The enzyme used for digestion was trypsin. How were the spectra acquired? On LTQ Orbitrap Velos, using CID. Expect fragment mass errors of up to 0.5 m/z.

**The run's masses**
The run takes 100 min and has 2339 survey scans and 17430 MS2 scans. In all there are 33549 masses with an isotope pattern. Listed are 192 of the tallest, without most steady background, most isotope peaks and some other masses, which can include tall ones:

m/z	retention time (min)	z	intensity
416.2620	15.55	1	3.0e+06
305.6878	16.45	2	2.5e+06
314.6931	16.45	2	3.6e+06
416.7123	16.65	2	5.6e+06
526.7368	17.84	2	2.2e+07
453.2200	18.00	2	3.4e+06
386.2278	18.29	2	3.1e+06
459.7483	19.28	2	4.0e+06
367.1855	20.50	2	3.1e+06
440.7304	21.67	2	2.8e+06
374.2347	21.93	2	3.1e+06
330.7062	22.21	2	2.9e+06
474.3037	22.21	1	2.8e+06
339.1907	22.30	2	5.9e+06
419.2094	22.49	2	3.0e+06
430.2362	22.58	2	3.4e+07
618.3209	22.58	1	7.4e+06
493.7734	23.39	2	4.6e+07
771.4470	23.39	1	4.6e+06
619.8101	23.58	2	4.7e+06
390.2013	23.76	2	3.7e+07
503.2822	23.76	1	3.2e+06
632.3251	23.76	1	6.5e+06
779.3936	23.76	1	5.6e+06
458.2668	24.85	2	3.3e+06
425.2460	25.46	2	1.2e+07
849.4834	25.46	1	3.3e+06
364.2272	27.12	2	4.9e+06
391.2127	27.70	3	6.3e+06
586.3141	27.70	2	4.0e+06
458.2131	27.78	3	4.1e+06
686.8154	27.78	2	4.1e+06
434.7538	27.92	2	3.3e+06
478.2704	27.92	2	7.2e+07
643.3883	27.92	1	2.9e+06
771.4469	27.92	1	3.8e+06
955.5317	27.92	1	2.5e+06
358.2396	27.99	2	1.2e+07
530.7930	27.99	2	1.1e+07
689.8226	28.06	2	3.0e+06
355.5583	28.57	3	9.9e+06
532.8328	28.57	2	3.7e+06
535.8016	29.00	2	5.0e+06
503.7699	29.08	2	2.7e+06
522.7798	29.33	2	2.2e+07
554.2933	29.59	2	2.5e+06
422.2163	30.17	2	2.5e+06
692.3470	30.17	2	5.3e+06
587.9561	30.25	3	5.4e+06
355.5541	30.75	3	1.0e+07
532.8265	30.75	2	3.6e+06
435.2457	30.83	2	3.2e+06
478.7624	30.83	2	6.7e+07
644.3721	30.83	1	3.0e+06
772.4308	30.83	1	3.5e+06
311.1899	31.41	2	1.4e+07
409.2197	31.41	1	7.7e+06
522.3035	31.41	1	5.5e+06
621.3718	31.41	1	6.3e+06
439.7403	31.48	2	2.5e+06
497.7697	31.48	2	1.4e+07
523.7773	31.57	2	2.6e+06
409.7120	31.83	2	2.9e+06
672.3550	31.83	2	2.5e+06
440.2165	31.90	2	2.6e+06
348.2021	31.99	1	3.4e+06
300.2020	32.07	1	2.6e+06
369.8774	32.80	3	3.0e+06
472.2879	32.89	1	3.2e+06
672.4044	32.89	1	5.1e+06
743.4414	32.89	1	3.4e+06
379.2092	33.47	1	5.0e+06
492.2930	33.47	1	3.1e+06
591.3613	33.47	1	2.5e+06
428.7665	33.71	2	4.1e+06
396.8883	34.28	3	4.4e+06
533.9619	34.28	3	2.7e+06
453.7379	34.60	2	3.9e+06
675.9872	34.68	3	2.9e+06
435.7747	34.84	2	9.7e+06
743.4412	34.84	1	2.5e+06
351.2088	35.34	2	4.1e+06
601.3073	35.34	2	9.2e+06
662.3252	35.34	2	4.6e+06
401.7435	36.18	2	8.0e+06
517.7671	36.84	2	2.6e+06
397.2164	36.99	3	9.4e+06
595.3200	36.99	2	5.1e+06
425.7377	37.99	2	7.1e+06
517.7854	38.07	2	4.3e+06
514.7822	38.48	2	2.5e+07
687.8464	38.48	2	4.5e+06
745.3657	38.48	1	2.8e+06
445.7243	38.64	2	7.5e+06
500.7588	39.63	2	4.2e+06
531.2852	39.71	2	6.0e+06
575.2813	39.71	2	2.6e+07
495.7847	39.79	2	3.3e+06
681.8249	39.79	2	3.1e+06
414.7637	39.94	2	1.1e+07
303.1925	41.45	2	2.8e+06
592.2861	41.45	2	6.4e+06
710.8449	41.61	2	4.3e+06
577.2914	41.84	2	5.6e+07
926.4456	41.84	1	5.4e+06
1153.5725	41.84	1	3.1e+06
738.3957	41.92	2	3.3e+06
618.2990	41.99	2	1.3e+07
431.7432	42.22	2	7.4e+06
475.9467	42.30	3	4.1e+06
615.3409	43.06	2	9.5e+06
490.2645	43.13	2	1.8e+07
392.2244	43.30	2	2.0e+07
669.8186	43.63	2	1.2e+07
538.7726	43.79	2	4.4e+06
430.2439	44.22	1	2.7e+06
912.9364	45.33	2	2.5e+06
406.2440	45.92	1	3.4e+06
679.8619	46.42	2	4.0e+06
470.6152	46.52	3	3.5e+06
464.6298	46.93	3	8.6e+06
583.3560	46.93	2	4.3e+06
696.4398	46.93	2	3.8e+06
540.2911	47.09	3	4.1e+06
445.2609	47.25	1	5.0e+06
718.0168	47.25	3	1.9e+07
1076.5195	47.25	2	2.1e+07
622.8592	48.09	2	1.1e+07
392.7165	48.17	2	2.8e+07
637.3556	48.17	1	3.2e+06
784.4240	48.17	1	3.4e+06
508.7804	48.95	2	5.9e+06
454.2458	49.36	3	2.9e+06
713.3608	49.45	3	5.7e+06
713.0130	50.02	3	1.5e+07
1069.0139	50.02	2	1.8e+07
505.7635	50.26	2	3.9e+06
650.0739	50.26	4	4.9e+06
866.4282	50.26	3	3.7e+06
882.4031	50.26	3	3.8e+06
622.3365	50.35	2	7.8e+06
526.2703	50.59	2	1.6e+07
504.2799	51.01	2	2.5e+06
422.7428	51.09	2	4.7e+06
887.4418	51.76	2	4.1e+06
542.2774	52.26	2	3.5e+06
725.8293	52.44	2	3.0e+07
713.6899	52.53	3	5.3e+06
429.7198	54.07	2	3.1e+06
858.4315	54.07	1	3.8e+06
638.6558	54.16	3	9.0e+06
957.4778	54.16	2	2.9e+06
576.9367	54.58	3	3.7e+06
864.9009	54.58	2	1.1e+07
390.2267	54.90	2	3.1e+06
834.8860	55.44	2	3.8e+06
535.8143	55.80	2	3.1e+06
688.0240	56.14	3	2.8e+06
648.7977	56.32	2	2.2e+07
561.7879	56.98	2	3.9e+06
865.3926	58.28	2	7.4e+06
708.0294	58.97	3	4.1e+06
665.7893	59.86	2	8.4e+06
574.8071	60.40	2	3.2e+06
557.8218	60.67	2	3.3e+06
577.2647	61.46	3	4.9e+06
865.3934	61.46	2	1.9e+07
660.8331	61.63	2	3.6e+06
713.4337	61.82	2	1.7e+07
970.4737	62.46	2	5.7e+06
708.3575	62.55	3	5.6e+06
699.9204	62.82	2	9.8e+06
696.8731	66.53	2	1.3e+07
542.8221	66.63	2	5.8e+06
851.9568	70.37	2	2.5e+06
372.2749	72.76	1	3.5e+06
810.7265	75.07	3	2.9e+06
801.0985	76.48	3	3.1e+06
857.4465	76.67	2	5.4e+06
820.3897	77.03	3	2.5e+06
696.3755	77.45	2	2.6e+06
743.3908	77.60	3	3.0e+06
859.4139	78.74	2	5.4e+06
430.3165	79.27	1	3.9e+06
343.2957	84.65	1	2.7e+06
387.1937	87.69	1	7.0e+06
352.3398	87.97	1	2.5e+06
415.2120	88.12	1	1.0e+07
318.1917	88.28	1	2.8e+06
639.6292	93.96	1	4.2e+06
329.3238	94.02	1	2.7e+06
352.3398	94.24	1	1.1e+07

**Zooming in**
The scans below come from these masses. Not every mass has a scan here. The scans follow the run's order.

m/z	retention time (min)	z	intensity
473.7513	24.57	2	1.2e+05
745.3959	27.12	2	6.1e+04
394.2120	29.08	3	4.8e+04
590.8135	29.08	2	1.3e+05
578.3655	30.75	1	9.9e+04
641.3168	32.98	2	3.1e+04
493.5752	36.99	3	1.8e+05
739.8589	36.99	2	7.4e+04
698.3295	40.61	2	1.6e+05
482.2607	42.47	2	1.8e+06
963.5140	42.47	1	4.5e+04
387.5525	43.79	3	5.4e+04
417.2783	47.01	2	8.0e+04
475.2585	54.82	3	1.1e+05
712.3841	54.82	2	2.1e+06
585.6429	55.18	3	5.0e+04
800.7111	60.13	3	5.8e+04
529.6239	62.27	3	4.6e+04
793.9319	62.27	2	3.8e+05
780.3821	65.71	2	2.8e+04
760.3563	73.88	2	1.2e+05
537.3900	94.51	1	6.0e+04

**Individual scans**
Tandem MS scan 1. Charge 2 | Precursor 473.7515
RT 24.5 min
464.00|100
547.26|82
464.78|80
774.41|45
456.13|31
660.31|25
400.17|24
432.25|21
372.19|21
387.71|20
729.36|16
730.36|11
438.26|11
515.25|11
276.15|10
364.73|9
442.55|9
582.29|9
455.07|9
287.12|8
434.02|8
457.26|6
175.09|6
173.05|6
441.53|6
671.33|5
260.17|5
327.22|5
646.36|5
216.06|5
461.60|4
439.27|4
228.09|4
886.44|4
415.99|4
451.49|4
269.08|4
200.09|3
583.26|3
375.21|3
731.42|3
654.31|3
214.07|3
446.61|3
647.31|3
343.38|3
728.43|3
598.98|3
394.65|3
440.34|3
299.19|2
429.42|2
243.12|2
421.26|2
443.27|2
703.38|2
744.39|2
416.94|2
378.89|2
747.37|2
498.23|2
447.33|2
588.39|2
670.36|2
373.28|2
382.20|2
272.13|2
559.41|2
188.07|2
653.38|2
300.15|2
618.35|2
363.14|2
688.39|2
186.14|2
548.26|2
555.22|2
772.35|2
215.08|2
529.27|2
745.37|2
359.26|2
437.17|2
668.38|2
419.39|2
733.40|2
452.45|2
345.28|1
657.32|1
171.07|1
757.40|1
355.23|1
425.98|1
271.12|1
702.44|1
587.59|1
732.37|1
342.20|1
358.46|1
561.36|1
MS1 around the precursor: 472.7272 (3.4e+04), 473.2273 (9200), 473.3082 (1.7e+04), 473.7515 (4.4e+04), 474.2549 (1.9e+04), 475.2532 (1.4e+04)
Ion assignments: 175.09 (y1), 276.15 (y2), 375.21 (y3), 432.25 (y4), 547.26 (y5), 660.31 (y6), 774.41 (y7), 387.71 (y7^2), 438.26 (y8^2), 173.05 (b2), 287.12 (b3), 400.17 (b4), 515.25 (b5), 671.33 (b7), 269.08 (b3-H2O), 498.23 (b5-NH3), 654.31 (b7-NH3), 372.19 (a4), 744.39 (a8), 548.26 (y5+i)
Best hit: ATNIDGVTR
Confidence: 99%

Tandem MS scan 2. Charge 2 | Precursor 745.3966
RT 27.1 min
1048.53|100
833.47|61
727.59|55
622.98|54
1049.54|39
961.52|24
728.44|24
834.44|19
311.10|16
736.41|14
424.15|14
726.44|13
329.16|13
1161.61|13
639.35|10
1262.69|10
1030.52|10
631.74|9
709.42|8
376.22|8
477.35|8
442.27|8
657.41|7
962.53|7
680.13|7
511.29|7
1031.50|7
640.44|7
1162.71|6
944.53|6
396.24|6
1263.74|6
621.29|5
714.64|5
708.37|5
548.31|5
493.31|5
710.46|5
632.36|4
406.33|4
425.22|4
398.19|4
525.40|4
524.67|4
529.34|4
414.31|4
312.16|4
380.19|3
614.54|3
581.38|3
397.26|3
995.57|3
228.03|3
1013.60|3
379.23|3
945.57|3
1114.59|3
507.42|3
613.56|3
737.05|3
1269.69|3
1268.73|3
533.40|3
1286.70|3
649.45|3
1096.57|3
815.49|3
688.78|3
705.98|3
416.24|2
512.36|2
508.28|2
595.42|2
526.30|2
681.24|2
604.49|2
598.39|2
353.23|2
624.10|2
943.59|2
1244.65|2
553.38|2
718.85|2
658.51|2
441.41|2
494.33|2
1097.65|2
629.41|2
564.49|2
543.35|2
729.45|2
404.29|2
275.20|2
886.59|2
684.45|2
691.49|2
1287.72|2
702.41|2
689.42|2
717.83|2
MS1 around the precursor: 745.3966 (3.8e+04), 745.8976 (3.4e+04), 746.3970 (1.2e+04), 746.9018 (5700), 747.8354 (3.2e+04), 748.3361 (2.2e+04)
Ion assignments: 275.20 (y3), 376.22 (y4), 477.35 (y5), 548.31 (y6), 649.45 (y7), 833.47 (y9), 961.52 (y10), 1048.53 (y11), 1161.61 (y12), 1262.69 (y13), 631.74 (y13^2), 329.16 (b3), 442.27 (b4), 529.34 (b5), 657.41 (b6), 1013.60 (b10), 1114.59 (b11), 1286.70 (b13), 815.49 (y9-H2O), 943.59 (y10-H2O), 944.53 (y10-NH3), 1030.52 (y11-H2O), 1244.65 (y13-H2O), 622.98 (y13-H2O^2), 311.10 (b3-H2O), 424.15 (b4-H2O), 511.29 (b5-H2O), 639.35 (b6-H2O), 726.44 (b7-H2O), 995.57 (b10-H2O), 1096.57 (b11-H2O), 1268.73 (b13-H2O), 1269.69 (b13-NH3), 414.31 (a4), 629.41 (a6), 736.41 (prec-H2O^2), 658.51 (b6+i), 834.44 (y9+i), 945.57 (y10-NH3+i), 962.53 (y10+i), 1049.54 (y11+i), 1162.71 (y12+i), 1263.74 (y13+i), 1287.72 (b13+i)
Best hit: INTISQSPTATTAGK
Confidence: 99%

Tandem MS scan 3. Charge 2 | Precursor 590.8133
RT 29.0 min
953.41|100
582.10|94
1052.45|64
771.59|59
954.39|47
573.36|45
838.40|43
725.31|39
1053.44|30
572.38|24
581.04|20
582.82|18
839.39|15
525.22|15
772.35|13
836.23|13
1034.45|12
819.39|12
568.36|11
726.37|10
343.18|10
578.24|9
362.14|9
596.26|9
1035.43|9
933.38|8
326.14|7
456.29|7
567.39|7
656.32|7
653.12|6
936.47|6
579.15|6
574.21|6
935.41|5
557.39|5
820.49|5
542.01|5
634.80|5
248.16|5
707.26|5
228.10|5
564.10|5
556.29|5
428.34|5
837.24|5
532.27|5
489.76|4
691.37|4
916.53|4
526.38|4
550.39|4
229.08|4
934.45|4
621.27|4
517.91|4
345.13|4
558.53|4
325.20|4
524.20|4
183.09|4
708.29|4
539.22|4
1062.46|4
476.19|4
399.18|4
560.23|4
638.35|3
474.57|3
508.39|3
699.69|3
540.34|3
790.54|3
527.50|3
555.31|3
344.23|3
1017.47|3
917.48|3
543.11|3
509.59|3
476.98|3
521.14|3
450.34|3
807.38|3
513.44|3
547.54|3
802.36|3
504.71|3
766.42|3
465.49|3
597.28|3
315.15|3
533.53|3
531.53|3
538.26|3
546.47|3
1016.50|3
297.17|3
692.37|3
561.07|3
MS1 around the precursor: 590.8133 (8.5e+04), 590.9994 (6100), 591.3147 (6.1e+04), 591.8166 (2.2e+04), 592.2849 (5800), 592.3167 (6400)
Ion assignments: 248.16 (y2), 362.14 (y3), 525.22 (y4), 596.26 (y5), 725.31 (y6), 838.40 (y7), 953.41 (y8), 1052.45 (y9), 228.10 (b2), 343.18 (b3), 456.29 (b4), 656.32 (b6), 819.39 (b7), 933.38 (b8), 1034.45 (b9), 345.13 (y3-NH3), 578.24 (y5-H2O), 707.26 (y6-H2O), 935.41 (y8-H2O), 325.20 (b3-H2O), 326.14 (b3-NH3), 638.35 (b6-H2O), 802.36 (b7-NH3), 1016.50 (b9-H2O), 1017.47 (b9-NH3), 315.15 (a3), 428.34 (a4), 582.10 (prec-H2O^2), 526.38 (y4+i), 597.28 (y5+i), 726.37 (y6+i), 820.49 (b7+i), 839.39 (y7+i), 934.45 (b8+i), 954.39 (y8+i), 1053.44 (y9+i)
Best hit: KVDLEAYNTK
Confidence: 99%

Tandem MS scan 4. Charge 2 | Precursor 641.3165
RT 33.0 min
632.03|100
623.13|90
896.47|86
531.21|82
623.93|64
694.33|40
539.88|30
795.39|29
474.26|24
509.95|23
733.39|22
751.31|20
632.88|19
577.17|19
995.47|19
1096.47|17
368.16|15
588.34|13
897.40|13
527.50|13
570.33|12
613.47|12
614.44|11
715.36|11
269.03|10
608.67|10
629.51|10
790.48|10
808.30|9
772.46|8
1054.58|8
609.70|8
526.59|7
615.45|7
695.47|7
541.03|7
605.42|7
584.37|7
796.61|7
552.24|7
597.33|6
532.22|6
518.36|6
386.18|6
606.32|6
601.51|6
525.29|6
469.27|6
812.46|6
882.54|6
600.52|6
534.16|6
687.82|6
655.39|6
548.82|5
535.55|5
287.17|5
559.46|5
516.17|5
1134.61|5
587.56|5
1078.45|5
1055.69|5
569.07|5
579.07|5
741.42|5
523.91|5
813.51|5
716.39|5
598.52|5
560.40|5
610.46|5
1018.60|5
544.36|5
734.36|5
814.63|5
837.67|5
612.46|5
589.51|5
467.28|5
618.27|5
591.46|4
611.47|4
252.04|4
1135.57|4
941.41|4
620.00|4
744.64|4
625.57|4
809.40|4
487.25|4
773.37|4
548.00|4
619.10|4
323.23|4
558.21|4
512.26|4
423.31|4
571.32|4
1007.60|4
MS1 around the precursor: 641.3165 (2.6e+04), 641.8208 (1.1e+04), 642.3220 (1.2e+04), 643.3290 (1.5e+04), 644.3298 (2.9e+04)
Ion assignments: 474.26 (y4), 531.21 (y5), 694.33 (y6), 795.39 (y7), 896.47 (y8), 995.47 (y9), 1096.47 (y10), 287.17 (b3), 386.18 (b4), 487.25 (b5), 588.34 (b6), 751.31 (b7), 808.30 (b8), 539.88 (y10-H2O^2), 269.03 (b3-H2O), 368.16 (b4-H2O), 469.27 (b5-H2O), 570.33 (b6-H2O), 733.39 (b7-H2O), 632.03 (prec-H2O^2), 532.22 (y5+i), 589.51 (b6+i), 695.47 (y6+i), 809.40 (b8+i), 897.40 (y8+i)
Best hit: GQTVTTYGPAMR
Confidence: 99%

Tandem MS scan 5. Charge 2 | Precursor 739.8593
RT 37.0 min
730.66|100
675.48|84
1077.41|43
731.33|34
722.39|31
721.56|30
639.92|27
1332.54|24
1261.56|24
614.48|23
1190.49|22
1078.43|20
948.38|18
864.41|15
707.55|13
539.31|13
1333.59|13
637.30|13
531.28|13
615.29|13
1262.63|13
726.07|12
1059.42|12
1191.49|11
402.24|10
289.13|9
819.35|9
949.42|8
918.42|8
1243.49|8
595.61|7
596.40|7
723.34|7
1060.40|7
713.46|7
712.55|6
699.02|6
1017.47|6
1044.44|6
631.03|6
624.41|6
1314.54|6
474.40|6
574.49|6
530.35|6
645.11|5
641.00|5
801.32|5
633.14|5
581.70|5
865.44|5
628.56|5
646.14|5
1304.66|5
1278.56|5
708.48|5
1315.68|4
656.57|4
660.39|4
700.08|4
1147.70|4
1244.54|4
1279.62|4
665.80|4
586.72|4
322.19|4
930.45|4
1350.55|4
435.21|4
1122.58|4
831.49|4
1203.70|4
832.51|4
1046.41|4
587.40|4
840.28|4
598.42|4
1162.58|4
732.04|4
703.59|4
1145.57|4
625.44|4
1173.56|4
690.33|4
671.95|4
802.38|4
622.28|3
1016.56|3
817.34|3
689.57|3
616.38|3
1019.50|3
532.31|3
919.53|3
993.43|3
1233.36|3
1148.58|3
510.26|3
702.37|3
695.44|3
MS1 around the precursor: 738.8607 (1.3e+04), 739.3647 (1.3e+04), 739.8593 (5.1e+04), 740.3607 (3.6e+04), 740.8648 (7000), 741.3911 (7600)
Ion assignments: 289.13 (y3), 402.24 (y4), 531.28 (y5), 660.39 (y6), 864.41 (y8), 993.43 (y9), 1122.58 (y10), 1278.56 (y11), 639.92 (y11^2), 675.48 (y12^2), 819.35 (b7), 948.38 (b8), 1077.41 (b9), 539.31 (b9^2), 1190.49 (b10), 1261.56 (b11), 1332.54 (b12), 801.32 (b7-H2O), 930.45 (b8-H2O), 1059.42 (b9-H2O), 1173.56 (b10-NH3), 1243.49 (b11-H2O), 1314.54 (b12-H2O), 730.66 (prec-H2O^2), 532.31 (y5+i), 865.44 (y8+i), 949.42 (b8+i), 1078.43 (b9+i), 1191.49 (b10+i), 1262.63 (b11+i), 1279.62 (y11+i), 1333.59 (b12+i)
Best hit: EAREEGFEEIAAK
Confidence: 99%

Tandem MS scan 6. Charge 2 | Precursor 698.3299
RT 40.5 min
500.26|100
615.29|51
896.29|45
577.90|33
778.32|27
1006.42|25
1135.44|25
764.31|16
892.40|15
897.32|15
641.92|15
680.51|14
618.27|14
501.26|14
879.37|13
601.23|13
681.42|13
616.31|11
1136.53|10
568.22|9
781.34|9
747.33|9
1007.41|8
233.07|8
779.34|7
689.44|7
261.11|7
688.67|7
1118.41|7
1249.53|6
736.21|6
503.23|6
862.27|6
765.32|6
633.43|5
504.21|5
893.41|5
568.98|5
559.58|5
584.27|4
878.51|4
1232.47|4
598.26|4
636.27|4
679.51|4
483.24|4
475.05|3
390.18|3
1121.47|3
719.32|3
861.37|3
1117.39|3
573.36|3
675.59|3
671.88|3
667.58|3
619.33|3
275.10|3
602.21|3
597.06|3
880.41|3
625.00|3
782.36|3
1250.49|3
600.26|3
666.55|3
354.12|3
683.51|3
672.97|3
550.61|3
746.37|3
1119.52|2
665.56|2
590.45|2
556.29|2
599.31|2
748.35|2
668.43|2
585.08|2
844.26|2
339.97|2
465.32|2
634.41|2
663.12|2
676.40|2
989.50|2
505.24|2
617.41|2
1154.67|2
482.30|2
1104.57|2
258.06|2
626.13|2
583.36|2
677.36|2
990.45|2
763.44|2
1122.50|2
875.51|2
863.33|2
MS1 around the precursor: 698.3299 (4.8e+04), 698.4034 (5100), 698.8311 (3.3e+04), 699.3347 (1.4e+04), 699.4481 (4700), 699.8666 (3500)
Ion assignments: 275.10 (y2), 500.26 (y4), 615.29 (y5), 778.32 (y6), 892.40 (y7), 1006.42 (y8), 1135.44 (y9), 568.22 (y9^2), 641.92 (y10^2), 261.11 (b2), 390.18 (b3), 618.27 (b5), 781.34 (b6), 896.29 (b7), 1121.47 (b9), 1249.53 (b10), 482.30 (y4-H2O), 483.24 (y4-NH3), 598.26 (y5-NH3), 989.50 (y8-NH3), 1117.39 (y9-H2O), 1118.41 (y9-NH3), 600.26 (b5-H2O), 601.23 (b5-NH3), 764.31 (b6-NH3), 879.37 (b7-NH3), 1232.47 (b10-NH3), 233.07 (a2), 501.26 (y4+i), 602.21 (b5-NH3+i), 616.31 (y5+i), 619.33 (b5+i), 765.32 (b6-NH3+i), 779.34 (y6+i), 782.36 (b6+i), 880.41 (b7-NH3+i), 893.41 (y7+i), 897.32 (b7+i), 1007.41 (y8+i), 1119.52 (y9-NH3+i), 1122.50 (b9+i), 1136.53 (y9+i), 1250.49 (b10+i)
Best hit: LFENNYDPQQK
Confidence: 99%

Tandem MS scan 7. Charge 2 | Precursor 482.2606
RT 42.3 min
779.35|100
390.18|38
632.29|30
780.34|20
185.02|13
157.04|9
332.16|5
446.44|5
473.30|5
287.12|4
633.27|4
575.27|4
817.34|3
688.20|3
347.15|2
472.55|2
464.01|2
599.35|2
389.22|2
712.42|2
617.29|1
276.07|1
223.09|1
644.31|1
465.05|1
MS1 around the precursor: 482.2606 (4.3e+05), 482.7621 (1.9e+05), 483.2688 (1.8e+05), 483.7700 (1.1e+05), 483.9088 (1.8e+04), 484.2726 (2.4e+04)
Ion assignments: 276.07 (y2), 347.15 (y3), 575.27 (y5), 632.29 (y6), 779.35 (y7), 390.18 (y7^2), 185.02 (b2), 332.16 (b3), 389.22 (b4), 617.29 (b6), 688.20 (b7), 817.34 (b8), 157.04 (a2), 473.30 (prec-H2O^2), 633.27 (y6+i), 780.34 (y7+i)
Best hit: ALFGEVAEK
Confidence: 99%

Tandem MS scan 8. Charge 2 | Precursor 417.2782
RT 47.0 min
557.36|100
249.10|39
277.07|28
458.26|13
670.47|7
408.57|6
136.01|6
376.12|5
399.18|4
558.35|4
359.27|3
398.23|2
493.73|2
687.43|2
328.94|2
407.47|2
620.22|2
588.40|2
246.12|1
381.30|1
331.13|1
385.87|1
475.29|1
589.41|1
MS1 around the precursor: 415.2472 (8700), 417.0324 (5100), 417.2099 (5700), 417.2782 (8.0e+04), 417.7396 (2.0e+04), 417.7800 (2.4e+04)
Ion assignments: 246.12 (y2), 359.27 (y3), 458.26 (y4), 557.36 (y5), 670.47 (y6), 277.07 (b2), 376.12 (b3), 475.29 (b4), 687.43 (b6), 249.10 (a2), 558.35 (y5+i)
Best hit: YLVVLVK
Confidence: 99%

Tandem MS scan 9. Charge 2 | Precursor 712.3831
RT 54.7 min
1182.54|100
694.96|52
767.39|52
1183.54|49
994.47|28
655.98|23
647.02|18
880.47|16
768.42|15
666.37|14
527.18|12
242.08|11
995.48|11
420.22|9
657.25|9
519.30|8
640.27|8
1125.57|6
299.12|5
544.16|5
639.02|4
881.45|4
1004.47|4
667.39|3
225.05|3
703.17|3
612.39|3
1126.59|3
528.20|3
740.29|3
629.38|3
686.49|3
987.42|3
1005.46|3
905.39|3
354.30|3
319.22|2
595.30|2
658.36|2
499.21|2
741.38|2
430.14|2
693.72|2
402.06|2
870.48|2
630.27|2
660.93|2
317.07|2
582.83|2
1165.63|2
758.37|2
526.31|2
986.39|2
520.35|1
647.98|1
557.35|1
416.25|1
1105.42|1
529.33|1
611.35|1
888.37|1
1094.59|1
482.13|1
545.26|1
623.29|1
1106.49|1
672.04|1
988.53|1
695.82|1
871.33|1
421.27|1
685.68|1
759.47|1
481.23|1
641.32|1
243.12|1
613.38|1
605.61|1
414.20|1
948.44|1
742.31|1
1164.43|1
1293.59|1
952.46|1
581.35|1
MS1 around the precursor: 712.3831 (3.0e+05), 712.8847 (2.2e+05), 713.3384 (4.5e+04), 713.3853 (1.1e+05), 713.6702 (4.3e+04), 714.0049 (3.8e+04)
Ion assignments: 319.22 (y3), 420.22 (y4), 519.30 (y5), 666.37 (y6), 767.39 (y7), 880.47 (y8), 994.47 (y9), 1125.57 (y10), 1182.54 (y11), 655.98 (y12^2), 242.08 (b2), 299.12 (b3), 430.14 (b4), 544.16 (b5), 657.25 (b6), 905.39 (b8), 1004.47 (b9), 647.02 (y12-H2O^2), 225.05 (b2-NH3), 527.18 (b5-NH3), 640.27 (b6-NH3), 740.29 (b7-H2O), 987.42 (b9-NH3), 629.38 (a6), 421.27 (y4+i), 520.35 (y5+i), 528.20 (b5-NH3+i), 545.26 (b5+i), 641.32 (b6-NH3+i), 658.36 (b6+i), 667.39 (y6+i), 768.42 (y7+i), 881.45 (y8+i), 988.53 (b9-NH3+i), 995.48 (y9+i), 1005.46 (b9+i), 1126.59 (y10+i), 1183.54 (y11+i)
Best hit: IQGMNITFVTTAK
Confidence: 99%

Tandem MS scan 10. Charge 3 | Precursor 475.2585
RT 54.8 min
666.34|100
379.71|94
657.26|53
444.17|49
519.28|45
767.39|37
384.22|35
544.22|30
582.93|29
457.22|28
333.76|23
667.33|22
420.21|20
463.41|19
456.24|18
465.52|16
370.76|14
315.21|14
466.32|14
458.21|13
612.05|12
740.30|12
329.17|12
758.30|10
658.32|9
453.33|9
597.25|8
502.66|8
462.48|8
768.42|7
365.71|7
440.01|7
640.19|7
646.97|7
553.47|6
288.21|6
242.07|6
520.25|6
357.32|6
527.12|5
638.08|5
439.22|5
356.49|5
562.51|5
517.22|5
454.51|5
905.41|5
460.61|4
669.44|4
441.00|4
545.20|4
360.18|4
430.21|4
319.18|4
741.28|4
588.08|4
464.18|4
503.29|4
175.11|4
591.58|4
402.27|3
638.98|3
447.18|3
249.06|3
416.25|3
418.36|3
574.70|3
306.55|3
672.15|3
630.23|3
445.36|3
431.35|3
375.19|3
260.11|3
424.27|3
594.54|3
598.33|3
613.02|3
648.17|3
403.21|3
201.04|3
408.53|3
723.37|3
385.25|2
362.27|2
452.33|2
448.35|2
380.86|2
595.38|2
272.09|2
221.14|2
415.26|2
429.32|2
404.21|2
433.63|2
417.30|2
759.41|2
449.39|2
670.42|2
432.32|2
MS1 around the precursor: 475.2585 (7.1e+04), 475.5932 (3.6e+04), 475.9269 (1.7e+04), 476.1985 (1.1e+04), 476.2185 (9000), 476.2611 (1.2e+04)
The same neutral mass as scan 9, at another charge and at about the same time. Recurring here: that scan's b5, b6, b8, y3, y4, y5, y6 and y7.
Ion assignments: 319.18 (y3), 420.21 (y4), 519.28 (y5), 666.34 (y6), 333.76 (y6^2), 767.39 (y7), 384.22 (y7^2), 242.07 (b2), 430.21 (b4), 544.22 (b5), 657.26 (b6), 329.17 (b6^2), 758.30 (b7), 379.71 (b7^2), 905.41 (b8), 453.33 (b8^2), 582.93 (y11-H2O^2), 740.30 (b7-H2O), 370.76 (b7-H2O^2), 444.17 (b8-H2O^2), 520.25 (y5+i), 545.20 (b5+i), 658.32 (b6+i), 667.33 (y6+i), 759.41 (b7+i), 768.42 (y7+i)
Best hit: IQGMNITFVTTAK
Confidence: 99%

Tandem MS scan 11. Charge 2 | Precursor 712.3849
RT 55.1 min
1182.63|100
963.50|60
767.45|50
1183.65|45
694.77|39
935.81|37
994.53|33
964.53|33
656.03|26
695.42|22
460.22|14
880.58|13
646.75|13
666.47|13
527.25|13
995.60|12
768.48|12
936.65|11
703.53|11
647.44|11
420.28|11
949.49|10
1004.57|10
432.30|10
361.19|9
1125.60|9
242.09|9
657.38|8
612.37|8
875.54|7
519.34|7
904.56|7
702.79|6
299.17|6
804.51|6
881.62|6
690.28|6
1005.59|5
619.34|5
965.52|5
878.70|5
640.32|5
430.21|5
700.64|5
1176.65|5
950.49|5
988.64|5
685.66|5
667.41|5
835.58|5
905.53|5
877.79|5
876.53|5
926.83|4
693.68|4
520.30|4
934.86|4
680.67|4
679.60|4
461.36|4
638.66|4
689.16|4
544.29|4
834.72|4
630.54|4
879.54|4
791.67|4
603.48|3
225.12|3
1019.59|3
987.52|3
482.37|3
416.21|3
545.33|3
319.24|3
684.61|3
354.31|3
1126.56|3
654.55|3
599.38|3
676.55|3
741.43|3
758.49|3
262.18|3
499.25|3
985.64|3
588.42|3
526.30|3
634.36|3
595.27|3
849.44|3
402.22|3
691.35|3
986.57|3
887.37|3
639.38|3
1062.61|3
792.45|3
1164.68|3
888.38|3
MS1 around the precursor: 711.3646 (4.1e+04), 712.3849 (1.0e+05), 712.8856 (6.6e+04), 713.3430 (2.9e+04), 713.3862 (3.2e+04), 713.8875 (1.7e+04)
The same neutral mass as scan 10, in a different charge state and at about the same time. Recurring here: that scan's b6, b7, b8, y3, y4, y5, y6 and y7.
Ion assignments: 319.24 (y3), 420.28 (y4), 519.34 (y5), 666.47 (y6), 767.45 (y7), 880.58 (y8), 994.53 (y9), 1125.60 (y10), 1182.63 (y11), 656.03 (y12^2), 242.09 (b2), 299.17 (b3), 430.21 (b4), 544.29 (b5), 657.38 (b6), 758.49 (b7), 905.53 (b8), 1004.57 (b9), 1164.68 (y11-H2O), 225.12 (b2-NH3), 526.30 (b5-H2O), 527.25 (b5-NH3), 639.38 (b6-H2O), 640.32 (b6-NH3), 741.43 (b7-NH3), 887.37 (b8-H2O), 987.52 (b9-NH3), 703.53 (prec-H2O^2), 667.41 (y6+i), 768.48 (y7+i), 881.62 (y8+i), 995.60 (y9+i), 1005.59 (b9+i), 1126.56 (y10+i), 1183.65 (y11+i)
Best hit: IQGMNITFVTTAK
Confidence: 99%

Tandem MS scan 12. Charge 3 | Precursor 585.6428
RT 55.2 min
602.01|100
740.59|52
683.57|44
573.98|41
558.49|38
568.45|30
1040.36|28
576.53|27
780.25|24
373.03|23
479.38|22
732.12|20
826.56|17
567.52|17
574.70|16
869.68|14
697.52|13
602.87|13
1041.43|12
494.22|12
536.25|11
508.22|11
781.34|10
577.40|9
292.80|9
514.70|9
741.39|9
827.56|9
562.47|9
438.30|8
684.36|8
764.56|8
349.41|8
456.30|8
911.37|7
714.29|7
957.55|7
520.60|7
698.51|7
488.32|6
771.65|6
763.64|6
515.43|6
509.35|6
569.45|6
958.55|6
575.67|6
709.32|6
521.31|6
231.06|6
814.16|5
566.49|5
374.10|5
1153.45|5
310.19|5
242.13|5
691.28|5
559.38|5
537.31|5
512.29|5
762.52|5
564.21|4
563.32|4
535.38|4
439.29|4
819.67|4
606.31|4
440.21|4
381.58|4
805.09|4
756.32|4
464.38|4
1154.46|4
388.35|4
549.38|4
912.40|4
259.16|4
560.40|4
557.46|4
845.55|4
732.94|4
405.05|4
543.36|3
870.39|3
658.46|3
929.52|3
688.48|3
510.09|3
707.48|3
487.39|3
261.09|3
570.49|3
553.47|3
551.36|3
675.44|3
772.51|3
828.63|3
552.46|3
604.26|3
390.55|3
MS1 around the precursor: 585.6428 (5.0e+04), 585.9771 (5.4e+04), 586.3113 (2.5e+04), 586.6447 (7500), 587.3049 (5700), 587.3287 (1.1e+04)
Ion assignments: 388.35 (y3), 487.39 (y4), 292.80 (y5^2), 697.52 (y6), 826.56 (y7), 957.55 (y8), 479.38 (y8^2), 514.70 (y9^2), 558.49 (y10^2), 602.01 (y11^2), 683.57 (y12^2), 740.59 (y13^2), 494.22 (y13^3), 929.52 (b8), 567.52 (y5-NH3), 536.25 (b4-NH3), 709.32 (b6-H2O), 780.25 (b7-H2O), 1040.36 (b9-H2O), 373.03 (b3-NH3 or y10^3), 537.31 (b4-NH3+i), 698.51 (y6+i), 781.34 (b7-H2O+i), 827.56 (y7+i), 1041.43 (b9-H2O+i)
Best hit: QFNYSSAMEIPVLKK
Confidence: 99%

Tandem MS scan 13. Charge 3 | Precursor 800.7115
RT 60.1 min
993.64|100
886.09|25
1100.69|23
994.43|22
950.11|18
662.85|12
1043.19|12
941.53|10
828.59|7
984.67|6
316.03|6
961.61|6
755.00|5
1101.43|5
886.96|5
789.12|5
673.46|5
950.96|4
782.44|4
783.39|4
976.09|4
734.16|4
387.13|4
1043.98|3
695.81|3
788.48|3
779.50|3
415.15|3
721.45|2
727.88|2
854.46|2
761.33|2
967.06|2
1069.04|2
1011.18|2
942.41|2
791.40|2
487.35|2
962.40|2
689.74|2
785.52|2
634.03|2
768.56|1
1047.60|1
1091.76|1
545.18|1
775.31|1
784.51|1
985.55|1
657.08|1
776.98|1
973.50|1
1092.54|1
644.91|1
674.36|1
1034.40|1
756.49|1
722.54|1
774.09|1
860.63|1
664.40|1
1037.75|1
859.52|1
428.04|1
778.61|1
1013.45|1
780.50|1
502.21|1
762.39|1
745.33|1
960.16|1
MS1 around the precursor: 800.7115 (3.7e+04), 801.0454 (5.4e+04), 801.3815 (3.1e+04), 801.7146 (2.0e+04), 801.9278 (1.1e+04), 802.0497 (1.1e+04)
Ion assignments: 761.33 (y6), 673.46 (y12^2), 755.00 (y13^2), 828.59 (y14^2), 886.09 (y15^2), 950.11 (y16^2), 993.64 (y17^2), 662.85 (y17^3), 1043.19 (y18^2), 1100.69 (y19^2), 316.03 (b3), 415.15 (b4), 762.39 (y6+i)
Best hit: AEDVSQDM[+15.9949]YGSIDLVTDKIER
Confidence: 99%

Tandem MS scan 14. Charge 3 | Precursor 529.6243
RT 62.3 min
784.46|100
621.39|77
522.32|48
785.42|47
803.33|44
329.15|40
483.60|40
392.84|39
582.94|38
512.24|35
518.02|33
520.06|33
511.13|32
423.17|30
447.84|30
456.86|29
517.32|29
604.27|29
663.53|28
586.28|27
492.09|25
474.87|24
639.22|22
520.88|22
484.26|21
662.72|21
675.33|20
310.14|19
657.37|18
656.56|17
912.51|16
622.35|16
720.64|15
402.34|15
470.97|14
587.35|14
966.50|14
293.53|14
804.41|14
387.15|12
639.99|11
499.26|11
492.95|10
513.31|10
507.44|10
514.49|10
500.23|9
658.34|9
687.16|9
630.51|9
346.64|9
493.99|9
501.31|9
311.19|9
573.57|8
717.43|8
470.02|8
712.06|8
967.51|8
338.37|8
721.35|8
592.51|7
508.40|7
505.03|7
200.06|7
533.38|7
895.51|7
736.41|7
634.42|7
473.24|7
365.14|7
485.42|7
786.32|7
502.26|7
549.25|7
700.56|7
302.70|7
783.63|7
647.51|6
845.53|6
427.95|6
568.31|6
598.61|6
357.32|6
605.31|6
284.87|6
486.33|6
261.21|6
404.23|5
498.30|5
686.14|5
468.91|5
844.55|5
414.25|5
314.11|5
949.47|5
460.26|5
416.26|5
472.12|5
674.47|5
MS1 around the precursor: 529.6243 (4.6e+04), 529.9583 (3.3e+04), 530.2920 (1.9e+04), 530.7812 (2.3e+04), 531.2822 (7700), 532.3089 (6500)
Ion assignments: 310.14 (y2), 423.17 (y3), 522.32 (y4), 621.39 (y5), 784.46 (y6), 392.84 (y6^2), 912.51 (y7), 456.86 (y7^2), 592.51 (y10^2), 656.56 (y11^2), 404.23 (b3), 517.32 (b4), 604.27 (b5), 675.33 (b6), 803.33 (b7), 402.34 (b7^2), 966.50 (b8), 483.60 (b8^2), 533.38 (b9^2), 582.94 (b10^2), 895.51 (y7-NH3), 387.15 (b3-NH3), 499.26 (b4-H2O), 586.28 (b5-H2O), 657.37 (b6-H2O), 329.15 (b6-H2O^2), 949.47 (b8-NH3), 474.87 (b8-H2O^2), 630.51 (b11-H2O^2), 712.06 (b12-H2O^2), 587.35 (b5-H2O+i), 605.31 (b5+i), 622.35 (y5+i), 658.34 (b6-H2O+i), 785.42 (y6+i), 804.41 (b7+i), 967.51 (b8+i)
Best hit: QFQLSAQYVVLYK
Confidence: 99%

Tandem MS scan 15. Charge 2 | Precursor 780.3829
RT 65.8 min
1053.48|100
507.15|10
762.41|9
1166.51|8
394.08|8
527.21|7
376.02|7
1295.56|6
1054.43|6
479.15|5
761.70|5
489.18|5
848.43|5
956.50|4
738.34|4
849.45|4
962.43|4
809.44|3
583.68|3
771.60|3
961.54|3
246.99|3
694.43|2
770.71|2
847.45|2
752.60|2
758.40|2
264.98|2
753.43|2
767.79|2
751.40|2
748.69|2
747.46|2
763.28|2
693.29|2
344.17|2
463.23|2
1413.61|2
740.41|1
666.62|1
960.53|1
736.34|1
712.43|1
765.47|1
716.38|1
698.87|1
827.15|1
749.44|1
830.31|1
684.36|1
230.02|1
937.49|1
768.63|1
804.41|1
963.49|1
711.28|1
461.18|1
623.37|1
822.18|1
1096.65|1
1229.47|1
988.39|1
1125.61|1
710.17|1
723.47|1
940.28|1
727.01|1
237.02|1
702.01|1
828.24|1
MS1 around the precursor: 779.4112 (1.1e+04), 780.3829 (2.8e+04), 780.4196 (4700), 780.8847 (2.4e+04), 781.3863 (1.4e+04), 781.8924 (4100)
Ion assignments: 738.34 (y6), 809.44 (y7), 956.50 (y8), 1053.48 (y9), 527.21 (y9^2), 1166.51 (y10), 583.68 (y10^2), 1295.56 (y11), 264.98 (b2), 394.08 (b3), 507.15 (b4), 246.99 (b2-H2O), 376.02 (b3-H2O), 489.18 (b4-H2O), 479.15 (a4), 1054.43 (y9+i)
Best hit: YTELPFADEYALK
Confidence: 99%

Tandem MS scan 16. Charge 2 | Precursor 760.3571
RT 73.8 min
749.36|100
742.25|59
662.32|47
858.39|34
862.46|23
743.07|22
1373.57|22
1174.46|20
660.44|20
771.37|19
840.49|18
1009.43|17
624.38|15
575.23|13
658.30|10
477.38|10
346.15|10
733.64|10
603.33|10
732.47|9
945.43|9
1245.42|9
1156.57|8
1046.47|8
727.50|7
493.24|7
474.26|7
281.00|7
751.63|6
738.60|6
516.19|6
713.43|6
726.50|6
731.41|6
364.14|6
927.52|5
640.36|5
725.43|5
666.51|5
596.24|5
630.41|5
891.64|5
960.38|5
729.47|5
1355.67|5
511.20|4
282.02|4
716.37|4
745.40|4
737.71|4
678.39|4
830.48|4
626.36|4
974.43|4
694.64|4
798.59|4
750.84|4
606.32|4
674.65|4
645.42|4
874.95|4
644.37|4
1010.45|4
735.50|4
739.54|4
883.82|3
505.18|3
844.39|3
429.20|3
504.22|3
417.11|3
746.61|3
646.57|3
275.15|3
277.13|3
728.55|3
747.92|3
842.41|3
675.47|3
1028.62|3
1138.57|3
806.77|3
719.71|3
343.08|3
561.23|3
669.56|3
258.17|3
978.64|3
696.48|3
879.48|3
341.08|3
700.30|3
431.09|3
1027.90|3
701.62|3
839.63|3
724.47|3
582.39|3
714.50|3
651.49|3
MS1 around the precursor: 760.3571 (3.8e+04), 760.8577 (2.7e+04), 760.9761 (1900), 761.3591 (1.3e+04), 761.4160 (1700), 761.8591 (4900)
Ion assignments: 275.15 (y2), 474.26 (y4), 575.23 (y5), 662.32 (y6), 749.36 (y7), 862.46 (y8), 1009.43 (y9), 1156.57 (y10), 277.13 (b2), 364.14 (b3), 511.20 (b4), 658.30 (b5), 771.37 (b6), 858.39 (b7), 945.43 (b8), 1046.47 (b9), 1174.46 (b10), 1245.42 (b11), 1373.57 (b12), 258.17 (y2-NH3), 644.37 (y6-H2O), 731.41 (y7-H2O), 844.39 (y8-H2O), 1138.57 (y10-H2O), 493.24 (b4-H2O), 640.36 (b5-H2O), 840.49 (b7-H2O), 346.15 (y3 or b3-H2O), 1010.45 (y9+i)
Best hit: FESFFLSSTQAQQ
Confidence: 99%

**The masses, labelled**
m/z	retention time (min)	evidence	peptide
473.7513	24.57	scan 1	ATNIDGVTR
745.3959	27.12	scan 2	INTISQSPTATTAGK
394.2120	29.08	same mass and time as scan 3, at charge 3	KVDLEAYNTK
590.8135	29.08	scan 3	KVDLEAYNTK
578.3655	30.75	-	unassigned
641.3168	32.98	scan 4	GQTVTTYGPAMR
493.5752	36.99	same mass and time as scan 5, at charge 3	EAREEGFEEIAAK
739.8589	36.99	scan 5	EAREEGFEEIAAK
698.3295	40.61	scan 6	LFENNYDPQQK
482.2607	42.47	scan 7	ALFGEVAEK
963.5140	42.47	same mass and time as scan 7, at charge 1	ALFGEVAEK
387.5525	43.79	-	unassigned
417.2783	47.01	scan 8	YLVVLVK
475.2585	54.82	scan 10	IQGMNITFVTTAK
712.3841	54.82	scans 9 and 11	IQGMNITFVTTAK
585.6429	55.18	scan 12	QFNYSSAMEIPVLKK
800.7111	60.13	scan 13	AEDVSQDM[+15.9949]YGSIDLVTDKIER
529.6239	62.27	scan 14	QFQLSAQYVVLYK
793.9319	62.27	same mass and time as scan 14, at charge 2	QFQLSAQYVVLYK
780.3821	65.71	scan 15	YTELPFADEYALK
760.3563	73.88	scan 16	FESFFLSSTQAQQ
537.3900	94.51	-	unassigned